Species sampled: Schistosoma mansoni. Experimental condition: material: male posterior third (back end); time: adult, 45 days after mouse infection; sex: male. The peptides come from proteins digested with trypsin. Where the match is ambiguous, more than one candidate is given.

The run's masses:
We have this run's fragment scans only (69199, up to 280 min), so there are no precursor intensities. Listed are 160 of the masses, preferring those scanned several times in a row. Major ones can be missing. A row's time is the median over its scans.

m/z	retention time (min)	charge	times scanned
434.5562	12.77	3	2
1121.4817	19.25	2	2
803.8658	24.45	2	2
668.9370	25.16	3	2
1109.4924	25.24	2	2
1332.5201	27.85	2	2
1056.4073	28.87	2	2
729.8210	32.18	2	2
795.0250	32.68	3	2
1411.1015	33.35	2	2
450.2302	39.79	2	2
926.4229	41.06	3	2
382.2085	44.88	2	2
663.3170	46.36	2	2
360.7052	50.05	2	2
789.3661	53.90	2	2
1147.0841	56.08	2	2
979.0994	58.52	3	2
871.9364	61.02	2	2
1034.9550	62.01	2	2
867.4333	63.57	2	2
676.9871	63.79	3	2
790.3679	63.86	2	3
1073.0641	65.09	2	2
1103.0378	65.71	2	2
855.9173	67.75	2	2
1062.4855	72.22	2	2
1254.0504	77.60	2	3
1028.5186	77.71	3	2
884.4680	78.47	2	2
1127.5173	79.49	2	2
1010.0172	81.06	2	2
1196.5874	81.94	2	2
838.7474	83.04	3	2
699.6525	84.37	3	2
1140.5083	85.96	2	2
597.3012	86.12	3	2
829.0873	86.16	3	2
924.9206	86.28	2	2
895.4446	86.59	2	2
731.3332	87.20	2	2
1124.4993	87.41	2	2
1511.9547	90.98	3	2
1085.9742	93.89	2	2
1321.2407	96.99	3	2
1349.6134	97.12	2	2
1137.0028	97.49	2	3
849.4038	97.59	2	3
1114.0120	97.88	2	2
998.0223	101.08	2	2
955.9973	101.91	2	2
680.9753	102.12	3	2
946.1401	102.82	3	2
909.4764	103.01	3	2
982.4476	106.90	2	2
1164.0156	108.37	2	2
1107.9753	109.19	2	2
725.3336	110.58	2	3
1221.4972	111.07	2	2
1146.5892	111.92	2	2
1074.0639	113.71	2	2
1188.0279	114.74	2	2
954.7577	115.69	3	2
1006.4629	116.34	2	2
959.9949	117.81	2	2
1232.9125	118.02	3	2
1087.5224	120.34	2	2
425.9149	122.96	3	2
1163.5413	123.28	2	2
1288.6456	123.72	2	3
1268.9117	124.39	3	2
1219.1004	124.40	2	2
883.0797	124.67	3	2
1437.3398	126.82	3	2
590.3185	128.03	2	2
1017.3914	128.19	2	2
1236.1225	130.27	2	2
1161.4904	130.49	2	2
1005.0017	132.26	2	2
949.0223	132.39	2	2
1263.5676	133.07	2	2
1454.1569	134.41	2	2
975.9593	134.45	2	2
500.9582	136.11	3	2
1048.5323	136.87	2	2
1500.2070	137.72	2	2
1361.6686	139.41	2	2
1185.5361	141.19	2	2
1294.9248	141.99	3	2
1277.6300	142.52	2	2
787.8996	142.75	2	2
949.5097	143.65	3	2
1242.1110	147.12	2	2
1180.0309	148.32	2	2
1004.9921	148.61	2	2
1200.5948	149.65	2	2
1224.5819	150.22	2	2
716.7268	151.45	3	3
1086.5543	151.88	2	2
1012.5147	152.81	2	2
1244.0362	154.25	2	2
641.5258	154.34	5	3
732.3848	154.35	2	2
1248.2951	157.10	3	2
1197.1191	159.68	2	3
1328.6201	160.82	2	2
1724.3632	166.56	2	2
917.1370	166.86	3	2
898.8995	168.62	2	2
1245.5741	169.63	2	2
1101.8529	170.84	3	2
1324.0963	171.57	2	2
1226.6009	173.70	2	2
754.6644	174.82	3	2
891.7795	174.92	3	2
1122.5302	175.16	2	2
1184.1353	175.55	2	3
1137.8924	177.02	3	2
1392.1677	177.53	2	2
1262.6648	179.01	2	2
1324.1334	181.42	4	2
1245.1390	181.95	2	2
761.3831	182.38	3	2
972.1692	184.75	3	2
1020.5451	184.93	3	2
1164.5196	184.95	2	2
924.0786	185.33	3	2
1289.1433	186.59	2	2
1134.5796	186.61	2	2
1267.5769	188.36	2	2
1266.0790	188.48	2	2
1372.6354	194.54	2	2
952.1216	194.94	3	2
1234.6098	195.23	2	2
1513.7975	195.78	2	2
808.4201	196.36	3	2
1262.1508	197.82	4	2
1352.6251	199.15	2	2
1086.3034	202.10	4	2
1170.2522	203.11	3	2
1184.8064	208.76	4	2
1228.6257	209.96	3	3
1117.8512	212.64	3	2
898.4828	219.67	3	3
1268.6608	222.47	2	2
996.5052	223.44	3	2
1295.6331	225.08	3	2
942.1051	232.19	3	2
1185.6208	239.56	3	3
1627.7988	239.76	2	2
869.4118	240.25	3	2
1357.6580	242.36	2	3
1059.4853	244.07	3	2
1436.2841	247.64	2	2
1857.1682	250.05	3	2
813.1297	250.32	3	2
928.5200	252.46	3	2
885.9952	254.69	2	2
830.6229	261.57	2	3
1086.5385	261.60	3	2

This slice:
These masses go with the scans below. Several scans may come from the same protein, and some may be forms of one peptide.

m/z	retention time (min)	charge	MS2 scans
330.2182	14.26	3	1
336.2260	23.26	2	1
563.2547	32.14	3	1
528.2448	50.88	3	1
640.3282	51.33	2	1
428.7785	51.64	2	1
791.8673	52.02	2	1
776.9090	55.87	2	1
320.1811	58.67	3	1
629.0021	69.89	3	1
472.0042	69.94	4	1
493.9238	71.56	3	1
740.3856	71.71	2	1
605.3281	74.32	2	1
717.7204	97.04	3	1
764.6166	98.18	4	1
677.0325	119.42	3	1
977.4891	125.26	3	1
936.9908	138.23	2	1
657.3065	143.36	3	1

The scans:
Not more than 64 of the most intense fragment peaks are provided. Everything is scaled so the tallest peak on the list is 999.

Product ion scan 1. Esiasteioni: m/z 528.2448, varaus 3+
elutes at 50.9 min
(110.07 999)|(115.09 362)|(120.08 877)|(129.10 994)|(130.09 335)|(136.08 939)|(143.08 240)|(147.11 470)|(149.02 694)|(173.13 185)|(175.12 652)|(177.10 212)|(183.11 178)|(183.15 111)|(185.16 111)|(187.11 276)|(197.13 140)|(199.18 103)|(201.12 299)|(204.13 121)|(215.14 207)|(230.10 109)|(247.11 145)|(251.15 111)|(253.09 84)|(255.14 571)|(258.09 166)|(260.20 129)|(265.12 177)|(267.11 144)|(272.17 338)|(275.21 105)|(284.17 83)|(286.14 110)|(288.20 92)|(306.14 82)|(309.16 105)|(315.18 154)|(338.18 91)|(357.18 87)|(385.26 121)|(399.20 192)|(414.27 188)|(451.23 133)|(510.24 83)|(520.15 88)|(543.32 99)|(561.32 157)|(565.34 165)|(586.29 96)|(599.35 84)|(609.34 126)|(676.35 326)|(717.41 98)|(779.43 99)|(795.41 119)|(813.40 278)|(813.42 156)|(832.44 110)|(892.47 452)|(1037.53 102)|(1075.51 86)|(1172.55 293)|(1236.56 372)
Proposed sequence: AAGFPC[+57.0215]M[+15.9949]DAEELKK
P(correct): 90%
Source protein: Large ribosomal subunit protein uL1 (G4VJT2)
Annotated peaks:
147.11 → y1 +K
275.21 → y2 +K
717.41 → y6
832.44 → y7 +D
1236.56 → y10 +PC[+57.0215]M[+15.9949]
143.08 → b2 +AA
129.10 → y1-H2O
130.09 → y1-NH3
315.18 → y5-NH3++
1075.51 → y9-CH4SO
115.09 → a2
520.15 → int(PC[+57.0215]M[+15.9949]D)
120.08 → imm. F

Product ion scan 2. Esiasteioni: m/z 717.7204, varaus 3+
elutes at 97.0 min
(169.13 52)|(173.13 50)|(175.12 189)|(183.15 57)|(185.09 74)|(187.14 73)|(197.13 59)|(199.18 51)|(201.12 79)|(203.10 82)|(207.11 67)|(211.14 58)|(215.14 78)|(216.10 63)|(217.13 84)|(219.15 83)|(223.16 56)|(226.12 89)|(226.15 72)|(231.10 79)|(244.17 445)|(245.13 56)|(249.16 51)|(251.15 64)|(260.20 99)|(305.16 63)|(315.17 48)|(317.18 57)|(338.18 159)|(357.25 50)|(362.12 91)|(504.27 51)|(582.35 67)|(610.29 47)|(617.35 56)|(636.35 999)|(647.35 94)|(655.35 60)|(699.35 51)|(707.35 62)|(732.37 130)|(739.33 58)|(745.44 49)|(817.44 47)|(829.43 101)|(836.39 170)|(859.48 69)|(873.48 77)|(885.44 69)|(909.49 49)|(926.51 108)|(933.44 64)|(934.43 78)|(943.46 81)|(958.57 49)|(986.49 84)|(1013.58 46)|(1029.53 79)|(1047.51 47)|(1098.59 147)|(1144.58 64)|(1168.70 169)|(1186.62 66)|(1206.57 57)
Proposed sequence: FPSAVTHNEPLVNKIDEIK
P(correct): 90%
Source protein: Large ribosomal subunit protein uL1 (G4VJT2)
Annotated peaks:
260.20 → y2 +IK
504.27 → y4 +DE
617.35 → y5 +I
745.44 → y6 +K
859.48 → y7 +N
958.57 → y8 +V
1168.70 → y10 +PL
636.35 → y17+++
245.13 → b2 +FP
836.39 → b8-H2O
217.13 → a2
Likely also present: TELTTDIYSKPEVTSGYTTETEHIR [z=4] - y1 175.12, b2 231.10, y5 655.35, y7 885.44, y8 986.49, y10 1206.57

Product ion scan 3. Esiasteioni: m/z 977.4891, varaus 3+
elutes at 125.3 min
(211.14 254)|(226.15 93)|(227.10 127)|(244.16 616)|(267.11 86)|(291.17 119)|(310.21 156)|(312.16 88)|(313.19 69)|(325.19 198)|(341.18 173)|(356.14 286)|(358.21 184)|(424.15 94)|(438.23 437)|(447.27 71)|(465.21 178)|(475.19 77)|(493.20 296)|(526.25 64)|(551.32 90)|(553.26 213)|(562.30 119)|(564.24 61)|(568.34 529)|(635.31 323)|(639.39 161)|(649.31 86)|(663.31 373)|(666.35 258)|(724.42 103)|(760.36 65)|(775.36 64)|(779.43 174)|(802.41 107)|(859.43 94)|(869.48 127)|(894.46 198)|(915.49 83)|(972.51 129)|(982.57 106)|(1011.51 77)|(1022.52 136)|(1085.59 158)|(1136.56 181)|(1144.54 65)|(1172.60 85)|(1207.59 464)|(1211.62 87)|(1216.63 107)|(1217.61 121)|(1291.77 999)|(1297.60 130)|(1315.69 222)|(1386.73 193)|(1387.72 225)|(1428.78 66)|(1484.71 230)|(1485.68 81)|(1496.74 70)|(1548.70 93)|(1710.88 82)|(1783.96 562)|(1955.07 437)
Proposed sequence: AKPLVHDFKDETDNLANQDILDFGSK
P(correct): 90%
Source protein: Eukaryotic translation initiation factor 2 subunit 2 (C4QPK4)
Annotated peaks:
291.17 → y3 +GSK
438.23 → y4 +F
553.26 → y5 +D
666.35 → y6 +L
779.43 → y7 +I
894.46 → y8 +D
1022.52 → y9 +Q
1136.56 → y10 +N
1207.59 → y11 +A
1496.74 → b13
Likely also present: VAPEEHPVLLTEAPLNPK [z=2] - y2 244.16, y3 358.21, b5 526.25, y5 568.34, y6 639.39, b6 663.31, b7 760.36, b8 859.43, y8 869.48, b9 972.51, y12 1291.77, b12 1315.69, b13 1386.73, y16 1783.96

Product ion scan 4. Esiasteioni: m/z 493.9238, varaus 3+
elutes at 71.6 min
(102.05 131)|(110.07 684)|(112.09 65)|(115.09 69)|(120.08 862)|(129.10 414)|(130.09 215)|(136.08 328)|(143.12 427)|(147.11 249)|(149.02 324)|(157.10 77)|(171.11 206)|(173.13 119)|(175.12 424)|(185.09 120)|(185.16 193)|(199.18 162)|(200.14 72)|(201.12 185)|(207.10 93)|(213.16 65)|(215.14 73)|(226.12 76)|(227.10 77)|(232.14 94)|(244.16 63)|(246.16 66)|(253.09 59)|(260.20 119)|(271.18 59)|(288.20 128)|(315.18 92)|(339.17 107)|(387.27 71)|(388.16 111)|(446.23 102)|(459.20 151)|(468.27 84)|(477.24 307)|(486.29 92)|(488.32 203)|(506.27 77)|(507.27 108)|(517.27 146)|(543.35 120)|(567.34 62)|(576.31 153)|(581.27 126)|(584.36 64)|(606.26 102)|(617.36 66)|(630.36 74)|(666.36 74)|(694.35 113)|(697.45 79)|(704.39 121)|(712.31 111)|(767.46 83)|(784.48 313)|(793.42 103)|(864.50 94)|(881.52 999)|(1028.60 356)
Proposed sequence: SYHAFVASETVIR
P(correct): 99%
Source protein: Large ribosomal subunit protein uL1 (G4VJT2)
Annotated peaks:
175.12 → y1 +R
288.20 → y2 +I
387.27 → y3 +V
488.32 → y4 +T
617.36 → y5 +E
704.39 → y6 +S
388.16 → b3 +SYH
459.20 → b4 +A
606.26 → b5 +F
271.18 → y2-NH3
110.07 → imm. H
112.09 → imm. R-NH3
120.08 → imm. F
136.08 → imm. Y

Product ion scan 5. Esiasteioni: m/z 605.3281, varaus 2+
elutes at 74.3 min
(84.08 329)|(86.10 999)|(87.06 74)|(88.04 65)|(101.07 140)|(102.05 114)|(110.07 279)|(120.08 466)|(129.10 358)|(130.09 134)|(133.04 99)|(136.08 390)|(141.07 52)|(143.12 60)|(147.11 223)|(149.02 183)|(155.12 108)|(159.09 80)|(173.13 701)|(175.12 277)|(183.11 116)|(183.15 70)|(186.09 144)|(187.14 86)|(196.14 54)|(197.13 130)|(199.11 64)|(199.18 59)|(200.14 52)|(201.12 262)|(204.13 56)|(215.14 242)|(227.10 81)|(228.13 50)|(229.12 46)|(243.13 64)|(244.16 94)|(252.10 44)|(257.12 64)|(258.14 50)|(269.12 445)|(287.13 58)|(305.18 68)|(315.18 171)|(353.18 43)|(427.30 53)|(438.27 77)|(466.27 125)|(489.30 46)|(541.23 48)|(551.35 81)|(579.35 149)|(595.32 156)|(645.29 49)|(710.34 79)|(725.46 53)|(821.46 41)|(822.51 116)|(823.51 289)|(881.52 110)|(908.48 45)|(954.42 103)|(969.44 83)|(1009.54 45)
Proposed sequence: TVTSGFQALTGK
P(correct): 99%
Source protein: Eukaryotic translation initiation factor 2 subunit 2 (C4QPK4)
Annotated peaks:
147.11 → y1 +K
204.13 → y2 +G
305.18 → y3 +T
489.30 → y5 +AL
908.48 → y9
1009.54 → y10 +T
201.12 → b2 +TV
129.10 → y1-H2O
130.09 → y1-NH3
183.11 → b2-H2O
173.13 → a2
84.08 → imm. K-NH3
86.10 → imm. L/I
101.07 → imm. Q
120.08 → imm. F

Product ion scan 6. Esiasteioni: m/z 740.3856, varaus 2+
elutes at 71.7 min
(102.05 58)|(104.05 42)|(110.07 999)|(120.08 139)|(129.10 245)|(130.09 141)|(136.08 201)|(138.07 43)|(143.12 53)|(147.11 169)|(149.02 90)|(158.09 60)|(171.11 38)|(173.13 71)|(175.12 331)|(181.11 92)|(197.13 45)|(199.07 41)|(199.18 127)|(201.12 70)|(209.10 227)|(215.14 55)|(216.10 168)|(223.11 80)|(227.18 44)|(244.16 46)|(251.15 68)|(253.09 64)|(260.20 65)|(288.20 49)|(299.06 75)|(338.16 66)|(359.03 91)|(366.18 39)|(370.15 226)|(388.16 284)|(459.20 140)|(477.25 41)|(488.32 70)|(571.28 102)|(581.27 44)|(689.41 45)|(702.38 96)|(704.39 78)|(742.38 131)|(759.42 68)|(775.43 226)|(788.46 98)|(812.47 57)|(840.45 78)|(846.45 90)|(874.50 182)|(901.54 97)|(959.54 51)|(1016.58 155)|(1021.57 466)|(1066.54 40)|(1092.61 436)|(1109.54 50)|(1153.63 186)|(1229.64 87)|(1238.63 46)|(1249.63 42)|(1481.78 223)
The same neutral mass as scan 4, in a different charge state and at about the same time. The peaks in common include that scan's b3, b4, y1, y2, y4 and y6.
Proposed sequence: SYHAFVASETVIR
P(correct): 99%
Source protein: Large ribosomal subunit protein uL1 (G4VJT2)
Annotated peaks:
175.12 → y1 +R
288.20 → y2 +I
488.32 → y4 +TV
704.39 → y6 +SE
775.43 → y7 +A
874.50 → y8 +V
1021.57 → y9 +F
1092.61 → y10 +A
388.16 → b3 +SYH
459.20 → b4 +A
158.09 → y1-NH3
370.15 → b3-H2O
223.11 → a2
143.12 → int(VA-CO)
171.11 → int(VA)
173.13 → int(TV-CO)
181.11 → int(HA-CO)
201.12 → int(TV)
209.10 → int(HA)
110.07 → imm. H
120.08 → imm. F
136.08 → imm. Y

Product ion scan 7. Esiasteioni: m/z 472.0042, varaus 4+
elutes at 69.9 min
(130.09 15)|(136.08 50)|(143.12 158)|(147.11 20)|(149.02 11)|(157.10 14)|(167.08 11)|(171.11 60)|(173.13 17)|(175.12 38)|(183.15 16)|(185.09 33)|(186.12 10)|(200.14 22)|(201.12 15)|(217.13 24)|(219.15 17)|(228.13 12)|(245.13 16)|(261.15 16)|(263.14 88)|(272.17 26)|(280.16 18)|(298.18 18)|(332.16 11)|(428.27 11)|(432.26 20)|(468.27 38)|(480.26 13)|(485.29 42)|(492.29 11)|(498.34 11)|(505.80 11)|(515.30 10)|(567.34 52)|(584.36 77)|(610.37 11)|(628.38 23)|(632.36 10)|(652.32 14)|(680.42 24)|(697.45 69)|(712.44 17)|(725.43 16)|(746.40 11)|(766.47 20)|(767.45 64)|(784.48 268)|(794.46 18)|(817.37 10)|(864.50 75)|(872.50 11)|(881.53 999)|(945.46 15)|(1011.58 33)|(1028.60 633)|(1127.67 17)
Proposed sequence: FGKFPSAVTHNEPLVNK
P(correct): 60%
Runners-up: anything else, 40%
Source protein: Large ribosomal subunit protein uL1 (G4VJT2), if the peptide is right
Annotated peaks:
147.11 → y1 +K
261.15 → y2 +N
480.26 → b4
130.09 → y1-NH3

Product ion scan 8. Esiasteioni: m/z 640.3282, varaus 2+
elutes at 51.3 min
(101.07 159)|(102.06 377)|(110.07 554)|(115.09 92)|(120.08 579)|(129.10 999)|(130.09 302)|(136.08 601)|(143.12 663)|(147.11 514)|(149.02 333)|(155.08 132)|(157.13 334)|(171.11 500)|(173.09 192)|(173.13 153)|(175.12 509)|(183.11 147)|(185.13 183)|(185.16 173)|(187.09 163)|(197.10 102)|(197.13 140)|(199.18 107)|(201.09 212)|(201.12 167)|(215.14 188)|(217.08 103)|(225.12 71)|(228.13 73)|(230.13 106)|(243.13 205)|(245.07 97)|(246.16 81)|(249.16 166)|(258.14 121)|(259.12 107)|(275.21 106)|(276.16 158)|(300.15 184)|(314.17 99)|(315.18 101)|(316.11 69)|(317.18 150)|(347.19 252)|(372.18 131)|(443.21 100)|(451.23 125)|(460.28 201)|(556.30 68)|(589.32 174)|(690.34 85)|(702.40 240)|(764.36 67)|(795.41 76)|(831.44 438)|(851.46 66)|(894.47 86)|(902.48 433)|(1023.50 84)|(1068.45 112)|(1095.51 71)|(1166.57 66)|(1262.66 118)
Proposed sequence: LADELNFSDKK
P(correct): 99%
Source protein: Eukaryotic translation initiation factor 2 subunit 2 (C4QPK4)
Annotated peaks:
147.11 → y1 +K
275.21 → y2 +K
851.46 → y7
1166.57 → y10 +ADE
185.13 → b2 +LA
300.15 → b3 +D
129.10 → y1-H2O
130.09 → y1-NH3
157.13 → a2
102.06 → imm. E
120.08 → imm. F

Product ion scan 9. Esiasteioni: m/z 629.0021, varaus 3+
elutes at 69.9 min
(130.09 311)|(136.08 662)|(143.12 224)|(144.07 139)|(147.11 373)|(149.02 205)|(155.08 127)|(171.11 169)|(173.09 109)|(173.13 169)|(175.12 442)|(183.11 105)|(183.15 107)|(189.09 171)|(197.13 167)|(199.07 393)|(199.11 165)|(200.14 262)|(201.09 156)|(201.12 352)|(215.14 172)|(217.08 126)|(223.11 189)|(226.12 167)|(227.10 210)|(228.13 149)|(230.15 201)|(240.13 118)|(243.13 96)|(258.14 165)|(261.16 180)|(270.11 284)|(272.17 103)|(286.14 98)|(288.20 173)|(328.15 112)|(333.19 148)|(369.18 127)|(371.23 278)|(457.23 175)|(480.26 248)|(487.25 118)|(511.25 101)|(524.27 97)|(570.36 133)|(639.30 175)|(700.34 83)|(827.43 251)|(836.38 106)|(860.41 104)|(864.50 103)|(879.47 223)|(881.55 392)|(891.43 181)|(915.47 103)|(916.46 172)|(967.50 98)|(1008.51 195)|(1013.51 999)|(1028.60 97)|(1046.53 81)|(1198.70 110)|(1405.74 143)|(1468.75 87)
Proposed sequence: FGKFPSAVTHNEPLVNK
P(correct): 90%
Source protein: Large ribosomal subunit protein uL1 (G4VJT2)
Annotated peaks:
147.11 → y1 +K
261.16 → y2 +N
570.36 → y5 +PLV
1405.74 → y13
333.19 → b3 +FGK
480.26 → b4 +F
130.09 → y1-NH3

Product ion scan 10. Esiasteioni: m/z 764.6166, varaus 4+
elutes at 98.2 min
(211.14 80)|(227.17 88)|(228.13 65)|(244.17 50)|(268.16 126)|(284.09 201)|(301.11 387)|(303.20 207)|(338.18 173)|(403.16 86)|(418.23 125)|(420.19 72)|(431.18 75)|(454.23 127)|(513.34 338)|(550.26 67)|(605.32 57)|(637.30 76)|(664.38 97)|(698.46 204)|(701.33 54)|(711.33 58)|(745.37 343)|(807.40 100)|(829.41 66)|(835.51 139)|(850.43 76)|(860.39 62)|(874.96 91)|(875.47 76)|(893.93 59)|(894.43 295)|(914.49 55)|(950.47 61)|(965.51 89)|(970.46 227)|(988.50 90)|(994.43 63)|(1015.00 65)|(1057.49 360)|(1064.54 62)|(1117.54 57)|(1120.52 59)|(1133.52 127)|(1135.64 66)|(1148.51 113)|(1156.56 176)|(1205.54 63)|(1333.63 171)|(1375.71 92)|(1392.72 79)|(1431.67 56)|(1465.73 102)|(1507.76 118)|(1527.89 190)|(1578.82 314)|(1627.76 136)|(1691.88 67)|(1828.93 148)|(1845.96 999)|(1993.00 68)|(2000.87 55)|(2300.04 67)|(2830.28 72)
Proposed sequence: LLSLDDVGNKEDEPEFHEKDPTEN[+0.9840]GVK
P(correct): 90%
Source protein: Eukaryotic translation initiation factor 2 subunit 2 (C4QPK4)
Annotated peaks:
303.20 → y3 +GVK
418.23 → y4 +N[+0.9840]
745.37 → y7 +PTE
860.39 → y8 +D
988.50 → y9 +K
1117.54 → y10 +E
701.33 → y12++ +FH
1627.76 → y14 +PE
2000.87 → y17 +EDE
2300.04 → y20 +GNK
227.17 → b2 +LL
970.46 → b26+++
550.26 → y10-H2O++

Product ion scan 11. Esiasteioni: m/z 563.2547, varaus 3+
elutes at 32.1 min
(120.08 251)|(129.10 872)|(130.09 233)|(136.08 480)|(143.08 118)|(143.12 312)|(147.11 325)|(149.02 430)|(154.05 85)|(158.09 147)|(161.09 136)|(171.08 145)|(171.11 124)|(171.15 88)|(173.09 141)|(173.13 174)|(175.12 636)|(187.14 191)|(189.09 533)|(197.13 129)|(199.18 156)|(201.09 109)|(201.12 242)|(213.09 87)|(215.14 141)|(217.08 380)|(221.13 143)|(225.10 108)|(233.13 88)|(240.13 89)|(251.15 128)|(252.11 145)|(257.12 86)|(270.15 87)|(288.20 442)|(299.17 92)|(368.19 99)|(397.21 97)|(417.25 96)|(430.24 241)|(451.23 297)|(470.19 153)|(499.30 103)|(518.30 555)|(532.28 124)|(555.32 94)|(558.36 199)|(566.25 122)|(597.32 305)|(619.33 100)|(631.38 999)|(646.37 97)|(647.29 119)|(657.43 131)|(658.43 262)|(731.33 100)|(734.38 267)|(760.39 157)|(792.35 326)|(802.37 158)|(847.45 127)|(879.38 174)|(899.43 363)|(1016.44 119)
Proposed sequence: AVYNHSHSPEDFER
P(correct): 99%
Source protein: EOG090X0HTT (A0A3Q0KMJ6)
Annotated peaks:
175.12 → y1 +R
451.23 → y3 +FE
566.25 → y4 +D
792.35 → y6 +PE
879.38 → y7 +S
1016.44 → y8 +H
171.11 → b2 +AV
158.09 → y1-NH3
143.12 → a2
120.08 → imm. F
136.08 → imm. Y

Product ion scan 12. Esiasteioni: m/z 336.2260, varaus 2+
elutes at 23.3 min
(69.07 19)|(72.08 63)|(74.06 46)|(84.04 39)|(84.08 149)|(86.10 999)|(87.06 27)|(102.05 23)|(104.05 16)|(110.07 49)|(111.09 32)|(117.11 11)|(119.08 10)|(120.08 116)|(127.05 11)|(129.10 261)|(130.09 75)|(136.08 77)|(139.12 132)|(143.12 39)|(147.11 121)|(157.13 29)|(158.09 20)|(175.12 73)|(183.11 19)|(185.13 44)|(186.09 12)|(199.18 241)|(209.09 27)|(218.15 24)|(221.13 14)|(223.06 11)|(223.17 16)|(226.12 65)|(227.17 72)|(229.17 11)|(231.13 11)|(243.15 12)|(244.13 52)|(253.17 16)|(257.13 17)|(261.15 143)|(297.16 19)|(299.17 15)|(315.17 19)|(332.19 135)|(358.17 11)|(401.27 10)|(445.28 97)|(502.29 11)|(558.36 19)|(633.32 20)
Proposed sequence: ILGAVAK
P(correct): 85%
Runners-up: anything else, 15%
Source protein: Homeobox protein six-related (A0A3Q0KV23)
Annotated peaks:
147.11 → y1 +K
218.15 → y2 +A
445.28 → y5 +GAV
558.36 → y6 +L
227.17 → b2 +IL
129.10 → y1-H2O
130.09 → y1-NH3
199.18 → a2
299.17 → int(GAVA)
72.08 → imm. V
84.08 → imm. K-NH3
86.10 → imm. L/I

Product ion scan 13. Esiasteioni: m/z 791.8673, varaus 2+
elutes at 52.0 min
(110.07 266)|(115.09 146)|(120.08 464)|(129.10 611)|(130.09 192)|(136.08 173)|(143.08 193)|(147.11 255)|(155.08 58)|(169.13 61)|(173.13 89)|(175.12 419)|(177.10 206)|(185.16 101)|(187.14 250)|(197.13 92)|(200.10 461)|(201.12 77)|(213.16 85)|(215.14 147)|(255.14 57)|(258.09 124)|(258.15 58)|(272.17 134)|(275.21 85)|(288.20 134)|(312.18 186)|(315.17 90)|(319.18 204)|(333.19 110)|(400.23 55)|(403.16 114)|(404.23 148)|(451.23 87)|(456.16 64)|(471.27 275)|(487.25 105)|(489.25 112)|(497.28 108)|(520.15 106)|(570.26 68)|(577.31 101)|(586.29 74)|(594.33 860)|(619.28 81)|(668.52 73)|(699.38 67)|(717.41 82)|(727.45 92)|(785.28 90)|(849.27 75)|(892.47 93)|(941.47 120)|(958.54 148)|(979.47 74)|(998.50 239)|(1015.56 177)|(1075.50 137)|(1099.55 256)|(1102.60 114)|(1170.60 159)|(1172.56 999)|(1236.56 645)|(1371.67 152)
The same neutral mass as scan 1, in a different charge state. The peaks in common include that scan's b2, y1, y2, y6 and y10.
Proposed sequence: AAGFPC[+57.0215]M[+15.9949]DAEELKK
P(correct): 99%
Source protein: Large ribosomal subunit protein uL1 (G4VJT2)
Annotated peaks:
147.11 → y1 +K
275.21 → y2 +K
717.41 → y6
979.47 → y8 +M[+15.9949]D
570.26 → y9++ +C[+57.0215]
1236.56 → y10 +P
143.08 → b2 +AA
200.10 → b3 +G
129.10 → y1-H2O
130.09 → y1-NH3
1172.56 → y10-CH4SO
115.09 → a2
520.15 → int(PC[+57.0215]M[+15.9949]D)
120.08 → imm. F

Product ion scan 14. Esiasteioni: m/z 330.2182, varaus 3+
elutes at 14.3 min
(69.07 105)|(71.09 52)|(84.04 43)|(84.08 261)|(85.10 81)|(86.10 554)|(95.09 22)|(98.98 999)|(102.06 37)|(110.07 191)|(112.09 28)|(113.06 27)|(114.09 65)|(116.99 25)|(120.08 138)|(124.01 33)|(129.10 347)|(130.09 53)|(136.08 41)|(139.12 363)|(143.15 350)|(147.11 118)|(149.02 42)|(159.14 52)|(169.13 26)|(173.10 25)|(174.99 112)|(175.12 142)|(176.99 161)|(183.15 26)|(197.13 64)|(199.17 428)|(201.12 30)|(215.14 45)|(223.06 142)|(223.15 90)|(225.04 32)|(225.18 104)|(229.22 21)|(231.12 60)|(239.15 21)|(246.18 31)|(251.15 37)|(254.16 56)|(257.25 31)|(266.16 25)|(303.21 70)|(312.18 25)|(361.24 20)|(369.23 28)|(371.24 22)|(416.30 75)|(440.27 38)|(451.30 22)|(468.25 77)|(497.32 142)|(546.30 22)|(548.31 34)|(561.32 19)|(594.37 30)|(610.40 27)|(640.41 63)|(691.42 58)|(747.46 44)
Proposed sequence: LKHIPRPK
P(correct): 98%
Source protein: Large ribosomal subunit protein uL1 (G4VJT2)
Annotated peaks:
147.11 → y1 +K
497.32 → y4 +PRP
610.40 → y5 +I
747.46 → y6 +H
129.10 → y1-H2O
130.09 → y1-NH3
361.24 → b3-H2O
84.08 → imm. K-NH3
86.10 → imm. L/I
110.07 → imm. H
112.09 → imm. R-NH3

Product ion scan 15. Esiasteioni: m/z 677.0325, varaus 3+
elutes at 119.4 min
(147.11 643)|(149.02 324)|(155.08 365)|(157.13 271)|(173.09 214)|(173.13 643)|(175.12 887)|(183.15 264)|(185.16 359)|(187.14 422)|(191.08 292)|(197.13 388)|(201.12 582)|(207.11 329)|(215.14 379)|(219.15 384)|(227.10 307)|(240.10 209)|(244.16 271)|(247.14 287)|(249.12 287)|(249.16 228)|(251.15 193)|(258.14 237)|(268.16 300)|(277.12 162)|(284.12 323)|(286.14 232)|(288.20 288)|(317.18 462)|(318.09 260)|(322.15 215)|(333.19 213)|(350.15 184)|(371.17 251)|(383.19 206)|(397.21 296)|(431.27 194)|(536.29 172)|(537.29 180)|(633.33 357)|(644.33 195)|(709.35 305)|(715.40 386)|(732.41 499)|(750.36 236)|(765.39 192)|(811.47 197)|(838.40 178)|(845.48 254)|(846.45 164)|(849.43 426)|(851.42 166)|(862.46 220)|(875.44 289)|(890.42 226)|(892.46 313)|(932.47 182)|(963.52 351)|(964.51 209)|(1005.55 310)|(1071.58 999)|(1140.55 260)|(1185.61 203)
Proposed sequence: VFAQLGDLNPELVSDQKR
P(correct): 90%
Source protein: Eukaryotic translation initiation factor 2 subunit 2 (C4QPK4)
Annotated peaks:
175.12 → y1 +R
431.27 → y3 +QK
633.33 → y5 +SD
732.41 → y6 +V
845.48 → y7 +L
1071.58 → y9 +PE
536.29 → y9++
1185.61 → y10 +N
247.14 → b2 +VF
219.15 → a2
286.14 → int(LGD)

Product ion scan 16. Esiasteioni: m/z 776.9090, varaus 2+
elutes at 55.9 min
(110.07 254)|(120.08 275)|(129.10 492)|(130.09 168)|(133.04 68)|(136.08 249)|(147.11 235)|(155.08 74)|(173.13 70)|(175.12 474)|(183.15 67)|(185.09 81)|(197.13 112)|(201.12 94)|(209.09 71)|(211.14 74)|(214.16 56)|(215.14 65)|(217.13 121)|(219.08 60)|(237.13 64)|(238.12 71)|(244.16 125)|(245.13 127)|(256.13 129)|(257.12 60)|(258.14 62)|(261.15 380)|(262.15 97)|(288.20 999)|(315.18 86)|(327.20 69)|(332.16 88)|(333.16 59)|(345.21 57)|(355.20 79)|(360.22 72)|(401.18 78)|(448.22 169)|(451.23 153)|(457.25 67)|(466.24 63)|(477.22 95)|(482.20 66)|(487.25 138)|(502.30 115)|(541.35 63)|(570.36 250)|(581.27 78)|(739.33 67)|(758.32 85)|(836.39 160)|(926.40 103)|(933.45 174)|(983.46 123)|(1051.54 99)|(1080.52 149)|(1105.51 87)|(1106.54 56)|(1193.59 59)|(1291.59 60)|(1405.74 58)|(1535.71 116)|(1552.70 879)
Against scan 9, the neutral mass is about 332.18 Da lighter. Shared peaks include that scan's y1, y2, y5 and y13.
Proposed sequence: FPSAVTHNEPLVNK
P(correct): 99%
Source protein: Large ribosomal subunit protein uL1 (G4VJT2)
Annotated peaks:
147.11 → y1 +K
261.15 → y2 +N
360.22 → y3 +V
570.36 → y5 +PL
1051.54 → y9
1405.74 → y13
245.13 → b2 +FP
332.16 → b3 +S
983.46 → b9
1080.52 → b10 +P
1193.59 → b11 +L
129.10 → y1-H2O
130.09 → y1-NH3
836.39 → b8-H2O
217.13 → a2
238.12 → int(PSA-H2O)
256.13 → int(PSA)
258.14 → int(SAV)
327.20 → int(LVN)
355.20 → int(PSAV)
482.20 → int(THNE)
110.07 → imm. H
120.08 → imm. F

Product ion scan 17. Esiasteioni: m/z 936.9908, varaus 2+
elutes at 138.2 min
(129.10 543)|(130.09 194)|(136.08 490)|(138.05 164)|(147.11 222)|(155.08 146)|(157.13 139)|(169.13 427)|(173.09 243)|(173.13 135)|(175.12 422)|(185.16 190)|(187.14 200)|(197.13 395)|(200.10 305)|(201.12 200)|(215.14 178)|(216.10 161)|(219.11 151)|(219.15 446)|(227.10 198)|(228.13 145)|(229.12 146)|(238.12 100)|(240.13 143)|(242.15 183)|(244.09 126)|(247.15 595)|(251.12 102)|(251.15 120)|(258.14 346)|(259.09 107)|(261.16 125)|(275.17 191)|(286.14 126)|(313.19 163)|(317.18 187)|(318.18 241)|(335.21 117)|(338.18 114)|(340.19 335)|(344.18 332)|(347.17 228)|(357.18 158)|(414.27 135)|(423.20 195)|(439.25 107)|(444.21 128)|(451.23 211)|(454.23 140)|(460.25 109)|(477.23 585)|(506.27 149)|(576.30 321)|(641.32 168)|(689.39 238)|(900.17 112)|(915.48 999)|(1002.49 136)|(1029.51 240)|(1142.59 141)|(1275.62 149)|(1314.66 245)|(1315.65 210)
Compared with scan 15, this peptide measures about 156.11 Da lighter. Shared peaks include scan 15's b2. Shifted by that mass: scan 15's y3 to 275.17 (y2 here), y5 to 477.23 (y4 here), y6 to 576.30 (y5 here), y9 to 915.48 (y8 here), y10 to 1029.51 (y9 here).
Proposed sequence: VFAQLGDLNPELVSDQK
P(correct): 99%
Source protein: Eukaryotic translation initiation factor 2 subunit 2 (C4QPK4)
Annotated peaks:
147.11 → y1 +K
275.17 → y2 +Q
477.23 → y4 +SD
576.30 → y5 +V
689.39 → y6 +L
915.48 → y8 +PE
1029.51 → y9 +N
1142.59 → y10 +L
1314.66 → y12 +GD
247.15 → b2 +VF
318.18 → b3 +A
129.10 → y1-H2O
130.09 → y1-NH3
258.14 → y2-NH3
219.15 → a2
286.14 → int(LGD)
313.19 → int(AQL)
340.19 → int(PEL)
347.17 → int(FAQ)
439.25 → int(PELV)
454.23 → int(LNPE)
460.25 → int(FAQL)
641.32 → int(PELVSD)

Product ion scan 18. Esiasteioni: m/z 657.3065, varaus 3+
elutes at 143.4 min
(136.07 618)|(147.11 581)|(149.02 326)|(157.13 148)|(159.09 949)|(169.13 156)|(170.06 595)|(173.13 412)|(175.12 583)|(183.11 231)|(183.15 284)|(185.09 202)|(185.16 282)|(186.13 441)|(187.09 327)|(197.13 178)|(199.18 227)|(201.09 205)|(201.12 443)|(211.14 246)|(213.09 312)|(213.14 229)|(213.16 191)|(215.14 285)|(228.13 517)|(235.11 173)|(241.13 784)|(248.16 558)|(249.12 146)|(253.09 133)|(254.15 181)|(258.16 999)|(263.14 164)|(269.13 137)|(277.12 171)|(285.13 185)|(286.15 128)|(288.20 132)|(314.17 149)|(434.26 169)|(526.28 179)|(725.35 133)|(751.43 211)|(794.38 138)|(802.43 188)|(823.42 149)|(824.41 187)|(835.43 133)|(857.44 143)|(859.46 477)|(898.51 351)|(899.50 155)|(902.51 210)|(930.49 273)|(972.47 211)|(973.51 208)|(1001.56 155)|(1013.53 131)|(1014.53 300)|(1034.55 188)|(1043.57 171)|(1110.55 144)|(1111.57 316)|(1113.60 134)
Proposed sequence: WVAGEGNFHDFFESVTK
P(correct): 90%
Source protein: Family S28 unassigned peptidase (S28 family) (G4VRT6)
Annotated peaks:
147.11 → y1 +K
248.16 → y2 +T
434.26 → y4 +SV
857.44 → y7 +FFE
972.47 → y8 +D
286.15 → b2 +WV
258.16 → a2
228.13 → int(VAG)
159.09 → imm. W

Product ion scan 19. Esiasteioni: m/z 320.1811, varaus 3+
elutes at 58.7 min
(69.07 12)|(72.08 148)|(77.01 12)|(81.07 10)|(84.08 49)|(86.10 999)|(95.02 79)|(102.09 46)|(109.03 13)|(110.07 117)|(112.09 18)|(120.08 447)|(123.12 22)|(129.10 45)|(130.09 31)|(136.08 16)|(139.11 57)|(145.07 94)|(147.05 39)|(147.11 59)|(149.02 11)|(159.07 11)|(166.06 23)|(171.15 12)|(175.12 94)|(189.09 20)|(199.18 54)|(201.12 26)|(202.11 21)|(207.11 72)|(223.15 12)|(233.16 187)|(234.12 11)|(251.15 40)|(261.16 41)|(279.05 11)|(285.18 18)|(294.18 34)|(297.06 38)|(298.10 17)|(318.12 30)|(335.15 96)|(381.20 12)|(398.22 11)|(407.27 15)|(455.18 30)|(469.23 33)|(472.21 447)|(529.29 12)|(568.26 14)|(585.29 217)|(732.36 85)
Proposed sequence: LLFLHC[+57.0215]R
P(correct): 99%
Source protein: Eukaryotic translation initiation factor 2 subunit 2 (C4QPK4)
Annotated peaks:
175.12 → y1 +R
335.15 → y2 +C[+57.0215]
472.21 → y3 +H
585.29 → y4 +L
732.36 → y5 +F
318.12 → y2-NH3
455.18 → y3-NH3
568.26 → y4-NH3
199.18 → a2
223.15 → int(LH-CO)
233.16 → int(LF-CO)
251.15 → int(LH)
261.16 → int(LF)
298.10 → int(HC[+57.0215])
398.22 → int(FLH)
86.10 → imm. L/I
110.07 → imm. H
112.09 → imm. R-NH3
120.08 → imm. F

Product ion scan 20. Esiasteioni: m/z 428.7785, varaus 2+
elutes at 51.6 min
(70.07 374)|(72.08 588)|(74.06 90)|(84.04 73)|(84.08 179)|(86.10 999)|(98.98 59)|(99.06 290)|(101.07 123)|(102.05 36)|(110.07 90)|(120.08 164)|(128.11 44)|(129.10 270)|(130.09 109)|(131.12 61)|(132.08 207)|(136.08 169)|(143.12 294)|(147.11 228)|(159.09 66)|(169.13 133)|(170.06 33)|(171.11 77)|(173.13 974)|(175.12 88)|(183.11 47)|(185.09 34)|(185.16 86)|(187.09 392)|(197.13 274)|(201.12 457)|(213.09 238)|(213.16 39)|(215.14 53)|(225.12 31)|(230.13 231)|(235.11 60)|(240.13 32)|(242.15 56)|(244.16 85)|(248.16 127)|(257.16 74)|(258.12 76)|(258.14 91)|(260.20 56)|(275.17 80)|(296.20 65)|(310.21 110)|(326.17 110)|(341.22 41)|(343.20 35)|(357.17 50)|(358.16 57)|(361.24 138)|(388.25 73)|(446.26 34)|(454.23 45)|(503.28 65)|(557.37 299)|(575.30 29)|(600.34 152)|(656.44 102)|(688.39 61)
Proposed sequence: TVVPVLTK
P(correct): 99%
Source protein: Large ribosomal subunit protein uL1 (G4VJT2)
Annotated peaks:
147.11 → y1 +K
248.16 → y2 +T
361.24 → y3 +L
557.37 → y5 +PV
656.44 → y6 +V
201.12 → b2 +TV
129.10 → y1-H2O
130.09 → y1-NH3
183.11 → b2-H2O
74.06 → a1
173.13 → a2
169.13 → int(VP-CO)
185.16 → int(VL-CO)
197.13 → int(VP)
213.16 → int(VL)
215.14 → int(LT)
296.20 → int(VVP)
310.21 → int(PVL)
70.07 → imm. P
72.08 → imm. V
84.08 → imm. K-NH3
86.10 → imm. L/I

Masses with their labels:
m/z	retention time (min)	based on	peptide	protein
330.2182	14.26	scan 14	LKHIPRPK	Large ribosomal subunit protein uL1 (G4VJT2)
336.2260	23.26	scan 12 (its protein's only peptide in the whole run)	ILGAVAK	Homeobox protein six-related (A0A3Q0KV23) (rests on one peptide)
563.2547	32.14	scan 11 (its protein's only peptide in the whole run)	AVYNHSHSPEDFER	EOG090X0HTT (A0A3Q0KMJ6) (rests on one peptide)
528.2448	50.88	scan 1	AAGFPC[+57.0215]M[+15.9949]DAEELKK	Large ribosomal subunit protein uL1 (G4VJT2)
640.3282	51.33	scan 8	LADELNFSDKK	Eukaryotic translation initiation factor 2 subunit 2 (C4QPK4)
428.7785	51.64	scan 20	TVVPVLTK	Large ribosomal subunit protein uL1 (G4VJT2)
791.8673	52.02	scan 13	AAGFPC[+57.0215]M[+15.9949]DAEELKK	Large ribosomal subunit protein uL1 (G4VJT2)
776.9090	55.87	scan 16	FPSAVTHNEPLVNK	Large ribosomal subunit protein uL1 (G4VJT2)
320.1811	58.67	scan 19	LLFLHC[+57.0215]R	Eukaryotic translation initiation factor 2 subunit 2 (C4QPK4)
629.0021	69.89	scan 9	FGKFPSAVTHNEPLVNK	Large ribosomal subunit protein uL1 (G4VJT2)
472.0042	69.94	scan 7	FGKFPSAVTHNEPLVNK (uncertain)	Large ribosomal subunit protein uL1 (G4VJT2), if the peptide is right
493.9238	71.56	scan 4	SYHAFVASETVIR	Large ribosomal subunit protein uL1 (G4VJT2)
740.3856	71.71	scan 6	SYHAFVASETVIR	Large ribosomal subunit protein uL1 (G4VJT2)
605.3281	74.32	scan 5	TVTSGFQALTGK	Eukaryotic translation initiation factor 2 subunit 2 (C4QPK4)
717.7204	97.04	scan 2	FPSAVTHNEPLVNKIDEIK	Large ribosomal subunit protein uL1 (G4VJT2)
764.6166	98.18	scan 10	LLSLDDVGNKEDEPEFHEKDPTEN[+0.9840]GVK	Eukaryotic translation initiation factor 2 subunit 2 (C4QPK4)
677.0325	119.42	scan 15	VFAQLGDLNPELVSDQKR	Eukaryotic translation initiation factor 2 subunit 2 (C4QPK4)
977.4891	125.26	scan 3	AKPLVHDFKDETDNLANQDILDFGSK	Eukaryotic translation initiation factor 2 subunit 2 (C4QPK4)
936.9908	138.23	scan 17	VFAQLGDLNPELVSDQK	Eukaryotic translation initiation factor 2 subunit 2 (C4QPK4)
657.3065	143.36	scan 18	WVAGEGNFHDFFESVTK	Family S28 unassigned peptidase (S28 family) (G4VRT6)

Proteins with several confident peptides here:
- Scans 1, 2, 4, 6, 9, 13, 14, 16 and 20: 7 peptides of Large ribosomal subunit protein uL1 (G4VJT2). These scans cover residues 55-62, 79-92, 106-118 and 123-152 of its 217 residues. Scan 7 may belong here too.
- Scans 3, 5, 8, 10, 15, 17 and 19: 7 peptides of Eukaryotic translation initiation factor 2 subunit 2 (C4QPK4). These scans cover residues 16-41, 48-74, 80-90, 131-148, 245-251 and 261-272 of its 281 residues.